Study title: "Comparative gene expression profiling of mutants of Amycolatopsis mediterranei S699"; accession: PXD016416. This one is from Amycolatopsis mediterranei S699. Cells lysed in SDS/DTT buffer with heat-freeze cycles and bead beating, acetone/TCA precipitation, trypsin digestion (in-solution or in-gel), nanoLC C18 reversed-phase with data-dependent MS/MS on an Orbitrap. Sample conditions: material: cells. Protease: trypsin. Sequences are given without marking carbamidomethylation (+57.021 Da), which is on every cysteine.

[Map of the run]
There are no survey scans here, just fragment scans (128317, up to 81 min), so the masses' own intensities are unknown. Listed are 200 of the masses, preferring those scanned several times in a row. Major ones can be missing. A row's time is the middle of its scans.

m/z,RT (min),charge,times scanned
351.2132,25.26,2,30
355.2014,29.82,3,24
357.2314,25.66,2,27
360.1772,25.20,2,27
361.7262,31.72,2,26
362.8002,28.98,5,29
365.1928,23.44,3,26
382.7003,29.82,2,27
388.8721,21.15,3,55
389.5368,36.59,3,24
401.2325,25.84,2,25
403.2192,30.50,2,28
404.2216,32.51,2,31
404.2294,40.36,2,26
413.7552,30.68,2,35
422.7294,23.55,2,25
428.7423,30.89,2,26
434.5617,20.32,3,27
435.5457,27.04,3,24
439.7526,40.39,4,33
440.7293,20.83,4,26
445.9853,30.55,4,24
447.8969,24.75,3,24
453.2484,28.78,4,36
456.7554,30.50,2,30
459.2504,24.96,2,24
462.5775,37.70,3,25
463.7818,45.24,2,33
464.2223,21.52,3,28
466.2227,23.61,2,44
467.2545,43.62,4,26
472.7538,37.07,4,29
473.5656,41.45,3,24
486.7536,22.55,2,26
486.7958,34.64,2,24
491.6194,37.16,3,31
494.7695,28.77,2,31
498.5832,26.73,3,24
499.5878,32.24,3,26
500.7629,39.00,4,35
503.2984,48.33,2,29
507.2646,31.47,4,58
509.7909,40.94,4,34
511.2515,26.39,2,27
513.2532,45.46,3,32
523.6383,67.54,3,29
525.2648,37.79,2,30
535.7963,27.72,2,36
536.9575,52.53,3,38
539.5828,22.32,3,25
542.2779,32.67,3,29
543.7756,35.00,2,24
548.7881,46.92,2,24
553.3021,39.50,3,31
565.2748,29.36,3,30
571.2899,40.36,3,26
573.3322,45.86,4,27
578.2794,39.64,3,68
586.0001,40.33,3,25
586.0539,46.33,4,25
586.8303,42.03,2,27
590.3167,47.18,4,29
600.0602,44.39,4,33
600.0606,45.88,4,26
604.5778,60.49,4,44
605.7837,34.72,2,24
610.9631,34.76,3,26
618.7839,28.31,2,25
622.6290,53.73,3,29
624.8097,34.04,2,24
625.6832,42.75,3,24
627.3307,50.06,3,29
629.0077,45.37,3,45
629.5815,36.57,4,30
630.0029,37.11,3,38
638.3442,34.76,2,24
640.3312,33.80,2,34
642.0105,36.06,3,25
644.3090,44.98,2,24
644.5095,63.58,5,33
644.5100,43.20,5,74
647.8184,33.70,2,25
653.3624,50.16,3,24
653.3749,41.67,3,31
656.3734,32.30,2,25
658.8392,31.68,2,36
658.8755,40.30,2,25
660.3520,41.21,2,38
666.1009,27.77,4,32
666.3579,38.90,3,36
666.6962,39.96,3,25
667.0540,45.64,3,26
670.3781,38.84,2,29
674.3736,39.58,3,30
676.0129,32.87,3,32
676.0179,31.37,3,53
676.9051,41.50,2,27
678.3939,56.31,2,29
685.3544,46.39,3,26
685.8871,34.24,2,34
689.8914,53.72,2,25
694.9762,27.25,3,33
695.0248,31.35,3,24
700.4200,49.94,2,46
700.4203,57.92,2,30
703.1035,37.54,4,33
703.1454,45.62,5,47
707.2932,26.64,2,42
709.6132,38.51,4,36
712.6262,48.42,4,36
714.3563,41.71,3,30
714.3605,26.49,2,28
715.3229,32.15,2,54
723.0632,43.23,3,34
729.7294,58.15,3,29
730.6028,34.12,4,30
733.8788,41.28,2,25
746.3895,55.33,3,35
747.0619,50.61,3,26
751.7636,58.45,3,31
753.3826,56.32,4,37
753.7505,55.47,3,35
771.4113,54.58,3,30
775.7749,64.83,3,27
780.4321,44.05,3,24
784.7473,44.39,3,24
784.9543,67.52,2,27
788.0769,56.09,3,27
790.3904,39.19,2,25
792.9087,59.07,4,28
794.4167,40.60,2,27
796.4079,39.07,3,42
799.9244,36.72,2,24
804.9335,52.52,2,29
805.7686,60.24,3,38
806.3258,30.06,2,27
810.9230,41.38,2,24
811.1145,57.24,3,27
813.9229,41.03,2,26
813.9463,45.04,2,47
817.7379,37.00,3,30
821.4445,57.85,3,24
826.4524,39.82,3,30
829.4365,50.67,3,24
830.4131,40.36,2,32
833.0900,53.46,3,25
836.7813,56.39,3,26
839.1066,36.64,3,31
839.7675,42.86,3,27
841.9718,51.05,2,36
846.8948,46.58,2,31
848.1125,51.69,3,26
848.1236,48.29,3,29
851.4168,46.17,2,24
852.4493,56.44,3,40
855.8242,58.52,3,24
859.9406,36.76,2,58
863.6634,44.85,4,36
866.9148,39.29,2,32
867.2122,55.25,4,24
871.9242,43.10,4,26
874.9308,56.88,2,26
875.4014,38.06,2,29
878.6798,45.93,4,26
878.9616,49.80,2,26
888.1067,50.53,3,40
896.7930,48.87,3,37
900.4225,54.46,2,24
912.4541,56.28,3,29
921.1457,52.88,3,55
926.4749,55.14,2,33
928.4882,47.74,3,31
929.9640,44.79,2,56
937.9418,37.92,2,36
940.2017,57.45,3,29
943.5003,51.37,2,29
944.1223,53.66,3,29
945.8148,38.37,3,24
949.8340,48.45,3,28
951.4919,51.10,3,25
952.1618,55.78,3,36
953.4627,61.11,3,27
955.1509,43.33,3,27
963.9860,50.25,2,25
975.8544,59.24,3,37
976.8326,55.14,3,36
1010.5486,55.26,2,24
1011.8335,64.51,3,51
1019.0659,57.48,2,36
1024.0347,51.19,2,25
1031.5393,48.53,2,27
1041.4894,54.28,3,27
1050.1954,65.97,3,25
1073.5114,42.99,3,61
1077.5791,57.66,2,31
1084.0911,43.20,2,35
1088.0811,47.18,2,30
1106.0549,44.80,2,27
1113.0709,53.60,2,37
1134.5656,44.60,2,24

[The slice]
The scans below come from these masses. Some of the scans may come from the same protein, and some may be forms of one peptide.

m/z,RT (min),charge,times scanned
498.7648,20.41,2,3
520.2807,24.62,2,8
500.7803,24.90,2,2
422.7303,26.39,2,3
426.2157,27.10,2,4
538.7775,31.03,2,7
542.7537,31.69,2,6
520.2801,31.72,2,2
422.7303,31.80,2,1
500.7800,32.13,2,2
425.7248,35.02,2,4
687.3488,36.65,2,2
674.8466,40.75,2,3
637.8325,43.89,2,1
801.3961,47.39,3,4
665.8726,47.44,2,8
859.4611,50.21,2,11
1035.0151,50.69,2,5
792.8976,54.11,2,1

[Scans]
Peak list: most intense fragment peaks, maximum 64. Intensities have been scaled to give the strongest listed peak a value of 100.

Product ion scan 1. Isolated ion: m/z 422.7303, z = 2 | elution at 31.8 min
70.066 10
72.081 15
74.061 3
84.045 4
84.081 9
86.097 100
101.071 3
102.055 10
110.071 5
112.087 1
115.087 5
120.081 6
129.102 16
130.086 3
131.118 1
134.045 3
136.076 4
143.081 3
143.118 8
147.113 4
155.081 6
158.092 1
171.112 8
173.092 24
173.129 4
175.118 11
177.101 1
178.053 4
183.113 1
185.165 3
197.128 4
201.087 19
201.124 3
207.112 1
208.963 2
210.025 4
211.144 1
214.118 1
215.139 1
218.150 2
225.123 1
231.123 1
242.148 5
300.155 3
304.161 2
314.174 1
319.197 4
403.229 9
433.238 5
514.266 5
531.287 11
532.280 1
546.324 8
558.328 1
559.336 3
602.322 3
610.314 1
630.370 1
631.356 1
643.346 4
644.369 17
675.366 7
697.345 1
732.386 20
Ranking:
1. AELQVER, 95%
Source protein: Phenylalanine--tRNA ligase alpha subunit (pheS, A0A9R0P1T2)
Assigned peaks: y1 (175.118) | y2 (304.161) | y3 (403.229) | y4 (531.287) | y5 (644.369) | b2 (201.087) | b3 (314.174) | y1-NH3 (158.092) | y4-NH3 (514.266) | a2 (173.092) | internal-LQ (242.148) | imm. V (72.081) | imm. E-H2O (84.045) | imm. L/I (86.097) | imm. Q (101.071) | imm. E (102.055) | imm. R-NH3 (112.087)
Probably co-isolated: LGELNTAK (2+), giving y1 (147.113) | b2 (171.112) | y2 (218.150) | b3 (300.155) | y3 (319.197) | y4 (433.238) | y5 (546.324) | y6 (675.366) | y7 (732.386)

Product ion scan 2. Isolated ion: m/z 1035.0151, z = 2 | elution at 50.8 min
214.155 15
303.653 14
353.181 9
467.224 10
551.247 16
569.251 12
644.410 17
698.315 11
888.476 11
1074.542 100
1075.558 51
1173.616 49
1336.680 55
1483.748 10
Ranking:
1. QLQDTFYVGEEDSGLVLR, 90%
Source protein: Phenylalanine--tRNA ligase alpha subunit (pheS, A0A9R0P1T2)
Assigned peaks: y6 (644.410) | y8 (888.476) | y10 (1074.542) | y11 (1173.616) | y12 (1336.680) | y13 (1483.748) | b3-NH3 (353.181) | b4-H2O (467.224) | b5-NH3 (569.251) | a2 (214.155)

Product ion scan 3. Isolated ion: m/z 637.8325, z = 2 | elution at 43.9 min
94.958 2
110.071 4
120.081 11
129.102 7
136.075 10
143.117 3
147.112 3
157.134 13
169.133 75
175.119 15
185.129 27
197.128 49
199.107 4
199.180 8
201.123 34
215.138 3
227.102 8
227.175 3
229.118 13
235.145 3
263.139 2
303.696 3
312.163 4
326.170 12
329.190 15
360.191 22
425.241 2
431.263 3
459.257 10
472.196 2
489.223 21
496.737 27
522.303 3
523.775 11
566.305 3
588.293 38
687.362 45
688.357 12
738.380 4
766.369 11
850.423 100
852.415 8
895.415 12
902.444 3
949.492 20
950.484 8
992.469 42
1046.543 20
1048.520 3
Ranking:
1. DLPVYVVCPGR, 99%
Source protein: Phenylalanine--tRNA ligase alpha subunit (pheS, A0A9R0P1T2)
Assigned peaks: y1 (175.119) | y3 (329.190) | y4 (489.223) | y7 (850.423) | y8 (949.492) | y9 (1046.543) | y9++ (523.775) | b2 (229.118) | b3 (326.170) | b4 (425.241) | b6 (687.362) | y3-NH3 (312.163) | y4-NH3 (472.196) | a2 (201.123) | internal-PV-CO (169.133) | internal-PV (197.128) | internal-VY-CO (235.145) | internal-VY (263.139) | internal-PVY (360.191) | internal-PVYV (459.257) | imm. Y (136.075)
Probably co-isolated: LAVPEEDLSFR (2+), giving b2 (185.129) | y4 (522.303) | y6 (766.369) | y7 (895.415) | y8 (992.469)

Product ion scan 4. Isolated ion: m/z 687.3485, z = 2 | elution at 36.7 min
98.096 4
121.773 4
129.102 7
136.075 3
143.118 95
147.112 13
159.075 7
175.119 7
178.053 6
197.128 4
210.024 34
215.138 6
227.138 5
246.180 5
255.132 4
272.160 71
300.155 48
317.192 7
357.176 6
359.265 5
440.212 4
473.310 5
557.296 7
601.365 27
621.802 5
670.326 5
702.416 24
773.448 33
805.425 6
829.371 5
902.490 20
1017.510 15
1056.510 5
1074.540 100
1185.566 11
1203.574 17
Ranking: no confident match

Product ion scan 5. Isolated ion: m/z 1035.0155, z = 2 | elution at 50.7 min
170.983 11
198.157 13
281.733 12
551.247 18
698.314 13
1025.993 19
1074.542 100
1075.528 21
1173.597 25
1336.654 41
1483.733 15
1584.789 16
Same precursor as scan 2 and at about the same time. Recurring here: that scan's y10, y11, y12 and y13.
Ranking:
1. QLQDTFYVGEEDSGLVLR, 90%
Source protein: Phenylalanine--tRNA ligase alpha subunit (pheS, A0A9R0P1T2)
Assigned peaks: y10 (1074.542) | y11 (1173.597) | y12 (1336.654) | y13 (1483.733) | y14 (1584.789) | p-H2O++ (1025.993)

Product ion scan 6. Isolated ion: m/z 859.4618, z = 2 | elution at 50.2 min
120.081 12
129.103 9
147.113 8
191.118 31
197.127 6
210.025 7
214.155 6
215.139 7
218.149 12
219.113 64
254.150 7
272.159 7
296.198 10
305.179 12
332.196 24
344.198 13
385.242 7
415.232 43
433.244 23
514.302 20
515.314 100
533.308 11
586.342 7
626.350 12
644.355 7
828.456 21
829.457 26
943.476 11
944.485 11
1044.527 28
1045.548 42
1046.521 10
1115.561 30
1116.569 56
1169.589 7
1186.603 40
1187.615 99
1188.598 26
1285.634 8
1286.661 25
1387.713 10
Ranking:
1. AFLTVAATDGQQPLSAK, 99%
Source protein: Phosphate-binding protein (RAM_46195, A0A9R0P7J7)
Assigned peaks: y1 (147.113) | y2 (218.149) | y3 (305.179) | y5 (515.314) | y8 (828.456) | y9 (943.476) | y10 (1044.527) | y11 (1115.561) | y12 (1186.603) | b2 (219.113) | b3 (332.196) | b4 (433.244) | y1-H2O (129.103) | y6-NH3 (626.350) | y12-NH3 (1169.589) | b4-H2O (415.232) | b5-H2O (514.302) | a2 (191.118) | internal-LT-H2O (197.127) | internal-LT (215.139) | internal-TVA-H2O (254.150) | internal-TVA (272.159) | internal-LTVA (385.242) | imm. F (120.081) | y9 isotope (944.485)

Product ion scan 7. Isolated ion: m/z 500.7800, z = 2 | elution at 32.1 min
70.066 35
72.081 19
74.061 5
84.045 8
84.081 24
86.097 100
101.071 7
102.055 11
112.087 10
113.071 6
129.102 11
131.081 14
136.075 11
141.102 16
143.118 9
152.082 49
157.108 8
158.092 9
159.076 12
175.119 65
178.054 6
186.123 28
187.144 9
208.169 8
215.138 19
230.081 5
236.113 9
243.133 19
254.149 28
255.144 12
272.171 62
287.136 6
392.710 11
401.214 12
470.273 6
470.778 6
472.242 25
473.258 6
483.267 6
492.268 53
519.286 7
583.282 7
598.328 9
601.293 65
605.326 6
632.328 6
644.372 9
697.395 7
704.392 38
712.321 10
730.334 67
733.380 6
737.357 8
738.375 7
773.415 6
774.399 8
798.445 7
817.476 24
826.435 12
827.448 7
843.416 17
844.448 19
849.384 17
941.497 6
Against scan 1, this peptide measures about 156.10 Da heavier. The peaks in common include that scan's y1 and y5. Moved by the same mass: that scan's b3 to 470.273 (b4 here).
Ranking:
1. RAELQVER, 99%
Source protein: Phenylalanine--tRNA ligase alpha subunit (pheS, A0A9R0P1T2)
Assigned peaks: y1 (175.119) | y5 (644.372) | y6 (773.415) | y7 (844.448) | b4 (470.273) | b5 (598.328) | b6 (697.395) | b7 (826.435) | y1-H2O (157.108) | y1-NH3 (158.092) | y2-NH3 (287.136) | a7 (798.445) | p-NH3++ (492.268) | imm. V (72.081) | imm. E-H2O (84.045) | imm. L/I (86.097) | imm. Q (101.071) | imm. E (102.055) | imm. R-NH3 (112.087)
Probably co-isolated: GTLEEAEPR (2+), giving b2 (159.076) | y2 (272.171) | y3 (401.214) | y5 (601.293) | y6 (730.334) | y7 (843.416)

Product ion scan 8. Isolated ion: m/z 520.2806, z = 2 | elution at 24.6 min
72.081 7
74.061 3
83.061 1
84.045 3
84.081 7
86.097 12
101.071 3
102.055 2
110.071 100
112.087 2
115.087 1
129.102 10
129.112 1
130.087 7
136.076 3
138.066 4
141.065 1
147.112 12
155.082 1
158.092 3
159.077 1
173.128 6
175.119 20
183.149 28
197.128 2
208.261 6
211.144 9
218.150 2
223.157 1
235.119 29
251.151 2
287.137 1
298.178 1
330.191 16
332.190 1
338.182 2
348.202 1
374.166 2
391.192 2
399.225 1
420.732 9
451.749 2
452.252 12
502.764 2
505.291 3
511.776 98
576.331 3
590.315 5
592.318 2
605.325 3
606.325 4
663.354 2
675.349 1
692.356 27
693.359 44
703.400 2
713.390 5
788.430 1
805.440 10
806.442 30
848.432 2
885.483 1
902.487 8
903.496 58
Ranking:
1. HPISTISER, 99%
Source protein: Phenylalanine--tRNA ligase alpha subunit (pheS, A0A9R0P1T2)
Assigned peaks: y1 (175.119) | y3 (391.192) | y5 (605.325) | y6 (692.356) | y7 (805.440) | y8 (902.487) | y8++ (451.749) | b2 (235.119) | b3 (348.202) | y1-NH3 (158.092) | y2-NH3 (287.137) | y3-NH3 (374.166) | b3-H2O (330.191) | internal-PI-CO (183.149) | internal-PI (211.144) | internal-PIS (298.178) | internal-PIST (399.225) | imm. T (74.061) | imm. E-H2O (84.045) | imm. L/I (86.097) | imm. E (102.055) | imm. H (110.071) | imm. R-NH3 (112.087) | imm. R (129.112)

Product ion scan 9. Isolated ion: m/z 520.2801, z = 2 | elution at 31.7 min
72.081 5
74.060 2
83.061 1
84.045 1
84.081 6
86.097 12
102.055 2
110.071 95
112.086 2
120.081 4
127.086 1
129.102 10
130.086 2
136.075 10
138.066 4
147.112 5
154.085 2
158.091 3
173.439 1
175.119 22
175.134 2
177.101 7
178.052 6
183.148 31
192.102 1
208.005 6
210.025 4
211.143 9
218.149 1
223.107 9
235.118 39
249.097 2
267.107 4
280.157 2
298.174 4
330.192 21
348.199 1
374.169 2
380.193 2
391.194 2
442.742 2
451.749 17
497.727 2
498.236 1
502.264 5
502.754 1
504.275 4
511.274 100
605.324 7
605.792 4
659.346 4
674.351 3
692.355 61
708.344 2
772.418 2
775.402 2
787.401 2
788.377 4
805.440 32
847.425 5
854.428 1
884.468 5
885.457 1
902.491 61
Same precursor as scan 8, but 7 min later. Recurring here: that scan's b3, y1, y3, y5, y6, y7, y8 and y8++.
Ranking:
1. HPISTISER, 99%
Source protein: Phenylalanine--tRNA ligase alpha subunit (pheS, A0A9R0P1T2)
Assigned peaks: y1 (175.119) | y3 (391.194) | y4 (504.275) | y5 (605.324) | y6 (692.355) | y7 (805.440) | y8 (902.491) | y8++ (451.749) | b2 (235.118) | b3 (348.199) | y1-NH3 (158.091) | y3-NH3 (374.169) | y6-H2O (674.351) | y8-NH3 (885.457) | y8-H2O++ (442.742) | b3-H2O (330.192) | b8-H2O (847.425) | p-H2O++ (511.274) | internal-PI-CO (183.148) | internal-PI (211.143) | internal-PIS (298.174) | imm. T (74.060) | imm. E-H2O (84.045) | imm. L/I (86.097) | imm. E (102.055) | imm. H (110.071) | imm. R-NH3 (112.086)

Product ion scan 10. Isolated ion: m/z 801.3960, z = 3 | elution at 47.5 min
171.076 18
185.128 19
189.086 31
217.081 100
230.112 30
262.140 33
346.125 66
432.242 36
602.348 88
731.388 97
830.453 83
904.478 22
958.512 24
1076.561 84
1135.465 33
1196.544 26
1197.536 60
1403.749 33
Ranking:
1. TDELDSTHTPVFTQVEGLAVDK, 90%
Source protein: Phenylalanine--tRNA ligase alpha subunit (pheS, A0A9R0P1T2)
Assigned peaks: y2 (262.140) | y4 (432.242) | y6 (602.348) | y7 (731.388) | y8 (830.453) | y9 (958.512) | b2 (217.081) | b3 (346.125) | b11 (1196.544) | a2 (189.086) | internal-LA (185.128) | internal-TQ (230.112)

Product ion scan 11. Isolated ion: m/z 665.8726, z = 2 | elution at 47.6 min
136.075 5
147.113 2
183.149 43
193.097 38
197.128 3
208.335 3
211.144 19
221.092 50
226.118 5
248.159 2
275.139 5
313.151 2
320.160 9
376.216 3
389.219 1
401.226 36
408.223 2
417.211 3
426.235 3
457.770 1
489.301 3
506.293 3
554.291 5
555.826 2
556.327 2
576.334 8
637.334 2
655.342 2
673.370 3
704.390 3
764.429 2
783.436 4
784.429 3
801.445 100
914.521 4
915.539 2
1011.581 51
Ranking:
1. GYVPIPQSLQTK, 99%
Source protein: Phosphate-binding protein (RAM_46195, A0A9R0P7J7)
Assigned peaks: y1 (147.113) | y2 (248.159) | y3 (376.216) | y4 (489.301) | y5 (576.334) | y6 (704.390) | y7 (801.445) | y7++ (401.226) | y8 (914.521) | y8++ (457.770) | y9 (1011.581) | y9++ (506.293) | y10++ (555.826) | b2 (221.092) | b3 (320.160) | b4 (417.211) | y7-H2O (783.436) | a2 (193.097) | a4 (389.219) | internal-PI-CO (183.149) | internal-VP (197.128) | internal-PI (211.144) | internal-PQ (226.118) | internal-PQS (313.151) | internal-IPQS (426.235) | internal-PQSLQ (554.291) | internal-PQSLQT (655.342) | imm. Y (136.075) | y10++ isotope (556.327)

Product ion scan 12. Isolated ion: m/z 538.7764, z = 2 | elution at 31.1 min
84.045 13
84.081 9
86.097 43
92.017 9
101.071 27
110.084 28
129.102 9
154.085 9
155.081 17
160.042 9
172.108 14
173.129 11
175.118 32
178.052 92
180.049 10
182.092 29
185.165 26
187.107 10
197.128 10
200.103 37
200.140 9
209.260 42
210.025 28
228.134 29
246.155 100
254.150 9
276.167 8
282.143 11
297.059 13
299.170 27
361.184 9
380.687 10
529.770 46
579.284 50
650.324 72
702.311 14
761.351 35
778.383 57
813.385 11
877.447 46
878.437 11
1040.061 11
Ranking:
1. QAVQAAFDAR, 99%
Source protein: Phenylalanine--tRNA ligase alpha subunit (pheS, A0A9R0P1T2)
Assigned peaks: y1 (175.118) | y2 (246.155) | y3 (361.184) | y5 (579.284) | y6 (650.324) | y7 (778.383) | y8 (877.447) | b2 (200.103) | b3 (299.170) | y7-NH3 (761.351) | y7-H2O++ (380.687) | b2-H2O (182.092) | b3-NH3 (282.143) | b8-H2O (813.385) | a1 (101.071) | a2 (172.108) | p-H2O++ (529.770) | internal-VQ-CO (200.140) | internal-VQ (228.134) | imm. Q-NH3 (84.045)

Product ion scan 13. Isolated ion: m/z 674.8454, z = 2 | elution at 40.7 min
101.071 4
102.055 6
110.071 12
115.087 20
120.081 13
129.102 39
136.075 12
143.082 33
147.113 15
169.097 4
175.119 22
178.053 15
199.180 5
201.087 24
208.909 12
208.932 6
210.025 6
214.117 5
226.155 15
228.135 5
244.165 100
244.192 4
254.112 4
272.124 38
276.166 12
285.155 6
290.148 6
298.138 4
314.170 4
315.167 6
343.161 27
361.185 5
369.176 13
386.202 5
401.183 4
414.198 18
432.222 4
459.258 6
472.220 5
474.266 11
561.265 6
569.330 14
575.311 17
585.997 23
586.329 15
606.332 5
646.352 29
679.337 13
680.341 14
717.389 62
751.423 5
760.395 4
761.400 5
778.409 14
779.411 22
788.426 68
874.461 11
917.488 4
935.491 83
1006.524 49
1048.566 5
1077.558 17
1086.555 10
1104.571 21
Ranking:
1. AAEAAFAAATGLER, 99%
Source protein: Phenylalanine--tRNA ligase alpha subunit (pheS, A0A9R0P1T2)
Assigned peaks: y1 (175.119) | y4 (474.266) | y5 (575.311) | y6 (646.352) | y7 (717.389) | y8 (788.426) | y9 (935.491) | y10 (1006.524) | y11 (1077.558) | b2 (143.082) | b3 (272.124) | b4 (343.161) | b5 (414.198) | b6 (561.265) | y8-NH3++ (386.202) | y9-H2O (917.488) | b3-H2O (254.112) | a2 (115.087) | a4 (315.167) | internal-AAA (214.117) | internal-AAF (290.148) | internal-AAFA (361.185) | imm. E (102.055) | imm. F (120.081)
Probably co-isolated: EALLDHVPLDPK (2+), giving y1 (147.113) | b2 (201.087) | y2 (244.165) | b3 (314.170) | y5 (569.330) | b6 (679.337) | b7 (778.409)

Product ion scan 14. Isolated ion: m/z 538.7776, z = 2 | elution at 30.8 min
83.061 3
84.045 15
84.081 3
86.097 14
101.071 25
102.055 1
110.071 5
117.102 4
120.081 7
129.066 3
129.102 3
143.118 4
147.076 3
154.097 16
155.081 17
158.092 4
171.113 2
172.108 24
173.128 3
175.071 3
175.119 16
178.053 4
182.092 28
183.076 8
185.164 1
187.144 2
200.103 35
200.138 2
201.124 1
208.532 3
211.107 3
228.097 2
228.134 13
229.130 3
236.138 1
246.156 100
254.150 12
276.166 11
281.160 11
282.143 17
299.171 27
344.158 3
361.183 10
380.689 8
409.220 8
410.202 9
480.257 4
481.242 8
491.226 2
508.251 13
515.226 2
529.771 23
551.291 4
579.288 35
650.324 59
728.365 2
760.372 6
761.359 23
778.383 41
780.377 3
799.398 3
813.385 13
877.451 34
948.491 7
The same precursor as scan 12 and at about the same time. Shared peaks include that scan's b3, y1, y2, y3, y5, y6, y7 and y8.
Ranking:
1. QAVQAAFDAR, 99%
Source protein: Phenylalanine--tRNA ligase alpha subunit (pheS, A0A9R0P1T2)
Assigned peaks: y1 (175.119) | y2 (246.156) | y3 (361.183) | y4 (508.251) | y5 (579.288) | y6 (650.324) | y7 (778.383) | y8 (877.451) | y9 (948.491) | b2 (200.103) | b3 (299.171) | y1-NH3 (158.092) | y2-NH3 (229.130) | y3-NH3 (344.158) | y4-NH3 (491.226) | y7-H2O (760.372) | y7-NH3 (761.359) | y7-H2O++ (380.689) | b2-H2O (182.092) | b2-NH3 (183.076) | b3-H2O (281.160) | b3-NH3 (282.143) | b4-H2O (409.220) | b4-NH3 (410.202) | b5-H2O (480.257) | b5-NH3 (481.242) | b6-H2O (551.291) | b8-H2O (813.385) | a1 (101.071) | a2 (172.108) | p-H2O++ (529.771) | internal-AV-CO (143.118) | internal-AV (171.113) | internal-VQ-CO (200.138) | internal-VQ (228.134) | imm. Q-NH3 (84.045) | imm. F (120.081)

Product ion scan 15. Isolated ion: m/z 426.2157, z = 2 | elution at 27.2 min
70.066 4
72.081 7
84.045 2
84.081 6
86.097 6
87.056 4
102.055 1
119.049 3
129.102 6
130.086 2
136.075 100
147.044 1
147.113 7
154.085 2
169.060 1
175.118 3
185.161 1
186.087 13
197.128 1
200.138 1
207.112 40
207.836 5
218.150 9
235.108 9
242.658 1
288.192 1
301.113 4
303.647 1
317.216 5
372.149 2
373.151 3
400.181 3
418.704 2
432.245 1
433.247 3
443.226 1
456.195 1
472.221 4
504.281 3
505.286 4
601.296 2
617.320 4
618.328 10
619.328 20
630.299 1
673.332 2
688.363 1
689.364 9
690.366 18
Ranking:
1. YANADVAK, 99%
Source protein: Phosphate-binding protein (RAM_46195, A0A9R0P7J7)
Assigned peaks: y1 (147.113) | y2 (218.150) | y3 (317.216) | y4 (432.245) | y6 (617.320) | y7 (688.363) | b2 (235.108) | y1-H2O (129.102) | y1-NH3 (130.086) | y2-H2O (200.138) | a2 (207.112) | internal-AN (186.087) | internal-NAD (301.113) | internal-ANAD (372.149) | internal-NADV (400.181) | imm. V (72.081) | imm. K-NH3 (84.081) | imm. N (87.056) | imm. Y (136.075)

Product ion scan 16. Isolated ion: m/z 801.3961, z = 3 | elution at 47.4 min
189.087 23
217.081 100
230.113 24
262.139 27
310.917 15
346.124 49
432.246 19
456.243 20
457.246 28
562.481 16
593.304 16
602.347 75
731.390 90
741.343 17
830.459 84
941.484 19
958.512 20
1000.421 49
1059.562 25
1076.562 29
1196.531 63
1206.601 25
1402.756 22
The same precursor as scan 10 and at about the same time. Recurring here: scan 10's b3, b11, y2, y4, y6, y7, y8 and y9.
Ranking:
1. TDELDSTHTPVFTQVEGLAVDK, 99%
Source protein: Phenylalanine--tRNA ligase alpha subunit (pheS, A0A9R0P1T2)
Assigned peaks: y2 (262.139) | y4 (432.246) | y6 (602.347) | y7 (731.390) | y8 (830.459) | y9 (958.512) | y10 (1059.562) | y13 (1402.756) | b2 (217.081) | b3 (346.124) | b9 (1000.421) | b11 (1196.531) | y9-NH3 (941.484) | a2 (189.087) | internal-TQ (230.113)

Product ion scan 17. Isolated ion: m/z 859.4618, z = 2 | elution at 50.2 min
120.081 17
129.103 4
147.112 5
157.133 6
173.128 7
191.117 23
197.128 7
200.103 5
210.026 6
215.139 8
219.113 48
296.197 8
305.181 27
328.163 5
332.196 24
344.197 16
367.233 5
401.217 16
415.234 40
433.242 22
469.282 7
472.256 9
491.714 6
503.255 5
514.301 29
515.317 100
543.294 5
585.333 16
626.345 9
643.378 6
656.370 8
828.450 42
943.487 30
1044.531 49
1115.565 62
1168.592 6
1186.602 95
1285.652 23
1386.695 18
Same precursor as scan 6 and at about the same time. Shared peaks include scan 6's y1, y3, y5, y8, y9, y10, y11 and y12.
Ranking:
1. AFLTVAATDGQQPLSAK, 99%
Source protein: Phosphate-binding protein (RAM_46195, A0A9R0P7J7)
Assigned peaks: y1 (147.112) | y3 (305.181) | y5 (515.317) | y6 (643.378) | y8 (828.450) | y9 (943.487) | y10 (1044.531) | y11 (1115.565) | y12 (1186.602) | b2 (219.113) | b3 (332.196) | b4 (433.242) | y1-H2O (129.103) | y6-NH3 (626.345) | y12-H2O (1168.592) | b4-H2O (415.234) | b5-H2O (514.301) | b6-H2O (585.333) | b7-H2O (656.370) | a2 (191.117) | internal-LT-H2O (197.128) | internal-LT (215.139) | imm. F (120.081)

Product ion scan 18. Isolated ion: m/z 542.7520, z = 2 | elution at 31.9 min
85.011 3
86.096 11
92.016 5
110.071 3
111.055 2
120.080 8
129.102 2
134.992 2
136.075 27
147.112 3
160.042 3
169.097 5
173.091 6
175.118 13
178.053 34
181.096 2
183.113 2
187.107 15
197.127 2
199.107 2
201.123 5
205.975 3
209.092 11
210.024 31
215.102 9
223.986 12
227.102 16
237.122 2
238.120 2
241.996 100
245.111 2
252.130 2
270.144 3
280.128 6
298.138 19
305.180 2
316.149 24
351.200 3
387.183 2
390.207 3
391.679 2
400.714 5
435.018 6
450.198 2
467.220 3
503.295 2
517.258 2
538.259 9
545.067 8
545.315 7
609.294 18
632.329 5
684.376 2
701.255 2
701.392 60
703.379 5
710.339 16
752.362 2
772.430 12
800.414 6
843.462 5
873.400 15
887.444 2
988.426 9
Ranking: unidentified

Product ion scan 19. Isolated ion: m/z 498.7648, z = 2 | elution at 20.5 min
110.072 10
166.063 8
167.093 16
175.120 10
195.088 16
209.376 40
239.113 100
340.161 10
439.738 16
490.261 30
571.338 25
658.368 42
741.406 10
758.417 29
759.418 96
Ranking:
1. THTSPVQAR, 90%
Source protein: Phenylalanine--tRNA ligase alpha subunit (pheS, A0A9R0P1T2)
Assigned peaks: y1 (175.120) | y7 (758.417) | b2 (239.113) | b3 (340.161) | p-NH3++ (490.261) | imm. H (110.072)

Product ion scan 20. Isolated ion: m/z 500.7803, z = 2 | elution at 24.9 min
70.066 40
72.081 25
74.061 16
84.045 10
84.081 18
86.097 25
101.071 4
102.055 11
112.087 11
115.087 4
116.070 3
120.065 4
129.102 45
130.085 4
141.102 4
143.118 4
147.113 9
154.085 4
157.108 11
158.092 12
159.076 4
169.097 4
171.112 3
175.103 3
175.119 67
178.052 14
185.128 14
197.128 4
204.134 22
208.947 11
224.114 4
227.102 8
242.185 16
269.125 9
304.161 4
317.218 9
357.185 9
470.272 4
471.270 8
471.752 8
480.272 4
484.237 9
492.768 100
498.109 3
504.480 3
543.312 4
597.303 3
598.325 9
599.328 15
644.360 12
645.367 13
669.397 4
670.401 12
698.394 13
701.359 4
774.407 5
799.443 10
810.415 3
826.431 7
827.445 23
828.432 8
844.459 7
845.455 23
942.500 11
Same precursor as scan 7, but 7 min earlier. The peaks in common include scan 7's b4, b5, b7, y1, y5 and y7.
Ranking:
1. RAELQVER, 99%
Source protein: Phenylalanine--tRNA ligase alpha subunit (pheS, A0A9R0P1T2)
Assigned peaks: y1 (175.119) | y2 (304.161) | y5 (644.360) | y7 (844.459) | b3 (357.185) | b4 (470.272) | b5 (598.325) | b7 (826.431) | y1-H2O (157.108) | y1-NH3 (158.092) | imm. V (72.081) | imm. E-H2O (84.045) | imm. L/I (86.097) | imm. Q (101.071) | imm. E (102.055) | imm. R-NH3 (112.087)

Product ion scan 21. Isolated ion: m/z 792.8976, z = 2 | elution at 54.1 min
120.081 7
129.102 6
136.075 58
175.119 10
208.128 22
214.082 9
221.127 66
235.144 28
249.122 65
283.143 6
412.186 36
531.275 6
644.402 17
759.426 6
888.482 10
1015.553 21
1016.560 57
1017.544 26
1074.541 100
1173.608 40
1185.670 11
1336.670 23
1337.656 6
Against scan 2, this peptide measures about 484.23 Da lighter. The peaks in common include that scan's y6, y8, y10, y11 and y12.
Ranking:
1. TFYVGEEDSGLVLR, 99%
Source protein: Phenylalanine--tRNA ligase alpha subunit (pheS, A0A9R0P1T2)
Assigned peaks: y1 (175.119) | y6 (644.402) | y8 (888.482) | y10 (1074.541) | y11 (1173.608) | y12 (1336.670) | b2 (249.122) | b3 (412.186) | a2 (221.127) | imm. F (120.081) | imm. Y (136.075)

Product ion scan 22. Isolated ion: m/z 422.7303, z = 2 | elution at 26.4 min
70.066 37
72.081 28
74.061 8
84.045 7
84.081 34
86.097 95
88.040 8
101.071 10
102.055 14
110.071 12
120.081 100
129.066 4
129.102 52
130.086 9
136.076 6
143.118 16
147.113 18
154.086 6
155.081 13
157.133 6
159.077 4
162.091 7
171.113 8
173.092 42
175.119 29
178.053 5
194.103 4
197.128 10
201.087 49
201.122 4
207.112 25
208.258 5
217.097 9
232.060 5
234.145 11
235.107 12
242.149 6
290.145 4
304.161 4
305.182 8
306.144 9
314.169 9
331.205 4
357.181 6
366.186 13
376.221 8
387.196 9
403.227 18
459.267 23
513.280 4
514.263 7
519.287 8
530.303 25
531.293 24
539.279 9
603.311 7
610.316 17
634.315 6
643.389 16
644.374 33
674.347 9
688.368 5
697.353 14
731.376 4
Same precursor as scan 1, but 5 min earlier. The peaks in common include that scan's b2, b3, y1, y2, y3, y4 and y5.
Ranking:
1. AELQVER, 95%
Source protein: Phenylalanine--tRNA ligase alpha subunit (pheS, A0A9R0P1T2)
Assigned peaks: y1 (175.119) | y2 (304.161) | y3 (403.227) | y4 (531.293) | y5 (644.374) | b2 (201.087) | b3 (314.169) | y4-H2O (513.280) | y4-NH3 (514.263) | a2 (173.092) | imm. V (72.081) | imm. E-H2O (84.045) | imm. L/I (86.097) | imm. Q (101.071) | imm. E (102.055)
Probably co-isolated: FSAYAASK (2+), giving y1 (147.113) | y2 (234.145) | b2 (235.107) | y3 (305.182) | b3 (306.144) | y4 (376.221) | y5 (539.279) | y6 (610.316) | y7 (697.353)

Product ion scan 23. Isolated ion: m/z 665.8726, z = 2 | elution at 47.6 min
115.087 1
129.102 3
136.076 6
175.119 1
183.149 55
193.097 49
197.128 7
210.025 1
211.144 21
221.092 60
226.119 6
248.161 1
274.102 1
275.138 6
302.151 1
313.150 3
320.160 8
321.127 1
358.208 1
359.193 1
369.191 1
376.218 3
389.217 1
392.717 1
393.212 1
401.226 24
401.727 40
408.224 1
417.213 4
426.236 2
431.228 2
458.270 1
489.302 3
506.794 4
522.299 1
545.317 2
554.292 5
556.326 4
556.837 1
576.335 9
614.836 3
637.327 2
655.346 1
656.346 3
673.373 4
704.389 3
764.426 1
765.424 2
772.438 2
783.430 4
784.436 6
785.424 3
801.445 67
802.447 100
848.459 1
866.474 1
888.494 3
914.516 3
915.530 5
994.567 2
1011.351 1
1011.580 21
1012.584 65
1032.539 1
The same precursor as scan 11 and at about the same time. Recurring here: scan 11's y2, y3, y4, y5, y6, y7, y7++ and y9.
Ranking:
1. GYVPIPQSLQTK, 99%
Source protein: Phosphate-binding protein (RAM_46195, A0A9R0P7J7)
Assigned peaks: y2 (248.161) | y3 (376.218) | y4 (489.302) | y5 (576.335) | y6 (704.389) | y7 (801.445) | y7++ (401.226) | y9 (1011.580) | b2 (221.092) | b3 (320.160) | b4 (417.213) | y1-H2O (129.102) | y3-H2O (358.208) | y3-NH3 (359.193) | y7-H2O (783.430) | y7-NH3++ (392.717) | b3-H2O (302.151) | a2 (193.097) | a4 (389.217) | internal-PI-CO (183.149) | internal-VP (197.128) | internal-PI (211.144) | internal-PQ (226.119) | internal-PQS (313.150) | internal-IPQS (426.236) | internal-PQSLQ (554.292) | imm. Y (136.076)

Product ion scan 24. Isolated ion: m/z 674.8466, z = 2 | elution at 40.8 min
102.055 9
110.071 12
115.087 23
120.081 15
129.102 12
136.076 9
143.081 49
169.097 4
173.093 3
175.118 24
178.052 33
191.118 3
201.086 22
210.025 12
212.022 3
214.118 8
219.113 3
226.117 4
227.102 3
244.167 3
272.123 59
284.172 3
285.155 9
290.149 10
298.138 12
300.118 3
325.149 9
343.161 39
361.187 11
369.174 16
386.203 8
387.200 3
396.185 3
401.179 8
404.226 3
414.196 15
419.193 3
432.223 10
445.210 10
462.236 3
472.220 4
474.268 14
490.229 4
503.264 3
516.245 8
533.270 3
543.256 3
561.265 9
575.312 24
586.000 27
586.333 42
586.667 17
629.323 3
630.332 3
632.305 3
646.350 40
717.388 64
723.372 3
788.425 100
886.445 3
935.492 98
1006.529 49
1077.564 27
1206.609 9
The same precursor as scan 13 and at about the same time. The peaks in common include scan 13's y4, y5, y6, y7, y8, y9, y10 and y11.
Ranking:
1. AAEAAFAAATGLER, 99%
Source protein: Phenylalanine--tRNA ligase alpha subunit (pheS, A0A9R0P1T2)
Assigned peaks: y1 (175.118) | y4 (474.268) | y5 (575.312) | y6 (646.350) | y7 (717.388) | y8 (788.425) | y9 (935.492) | y10 (1006.529) | y11 (1077.564) | y12 (1206.609) | b2 (143.081) | b3 (272.123) | b4 (343.161) | b5 (414.196) | b6 (561.265) | b7 (632.305) | y6-NH3 (629.323) | y8-NH3++ (386.203) | b4-H2O (325.149) | b5-H2O (396.185) | b6-H2O (543.256) | a2 (115.087) | a6 (533.270) | internal-AT (173.093) | internal-AF-CO (191.118) | internal-AE (201.086) | internal-AAA (214.118) | internal-AF (219.113) | internal-AAF (290.149) | internal-AAFA (361.187) | internal-EAAF (419.193) | imm. E (102.055) | imm. F (120.081)

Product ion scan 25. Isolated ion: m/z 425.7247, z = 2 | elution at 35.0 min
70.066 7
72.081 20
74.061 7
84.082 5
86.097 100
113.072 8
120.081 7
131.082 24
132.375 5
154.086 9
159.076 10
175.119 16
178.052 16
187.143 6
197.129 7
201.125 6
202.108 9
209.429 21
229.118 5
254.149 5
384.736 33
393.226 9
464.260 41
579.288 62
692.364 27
Ranking:
1. GTLDAFAR, 99%
Source protein: Phenylalanine--tRNA ligase alpha subunit (pheS, A0A9R0P1T2)
Assigned peaks: y1 (175.119) | y3 (393.226) | y4 (464.260) | y5 (579.288) | y6 (692.364) | b2 (159.076) | b3-H2O (254.149) | a2 (131.082) | internal-LD-CO (201.125) | internal-LD (229.118) | imm. T (74.061) | imm. L/I (86.097) | imm. F (120.081)

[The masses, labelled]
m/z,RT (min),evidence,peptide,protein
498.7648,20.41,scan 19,THTSPVQAR,pheS
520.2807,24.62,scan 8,HPISTISER,pheS
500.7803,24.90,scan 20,RAELQVER,pheS
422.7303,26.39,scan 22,AELQVER,pheS
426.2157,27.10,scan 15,YANADVAK,Phosphate-binding protein (A0A9R0P7J7)
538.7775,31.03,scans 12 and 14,QAVQAAFDAR,pheS
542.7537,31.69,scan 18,unknown,-
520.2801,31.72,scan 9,HPISTISER,pheS
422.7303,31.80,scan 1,AELQVER,pheS
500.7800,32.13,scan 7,RAELQVER,pheS
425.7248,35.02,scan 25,GTLDAFAR,pheS
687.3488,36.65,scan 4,unknown,-
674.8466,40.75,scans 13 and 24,AAEAAFAAATGLER,pheS
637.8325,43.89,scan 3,DLPVYVVCPGR,pheS
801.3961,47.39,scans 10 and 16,TDELDSTHTPVFTQVEGLAVDK,pheS
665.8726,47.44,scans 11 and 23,GYVPIPQSLQTK,Phosphate-binding protein (A0A9R0P7J7)
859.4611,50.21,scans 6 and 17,AFLTVAATDGQQPLSAK,Phosphate-binding protein (A0A9R0P7J7)
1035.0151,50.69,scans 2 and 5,QLQDTFYVGEEDSGLVLR,pheS
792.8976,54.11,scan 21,TFYVGEEDSGLVLR,pheS

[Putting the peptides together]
- Scans 1, 2, 3, 5, 7, 8, 9, 10, 12, 13, 14, 16, 19, 20, 21, 22, 24 and 25: 11 peptides of Phenylalanine--tRNA ligase alpha subunit (pheS, A0A9R0P1T2). These scans cover residues 25-38, 80-97, 122-130, 168-194, 200-210, 214-235 and 244-251 of its 353 residues.
- Scans 6, 11, 15, 17 and 23: 3 peptides of Phosphate-binding protein (RAM_46195, A0A9R0P7J7). These scans cover residues 328-335 and 339-367 of its 376 residues.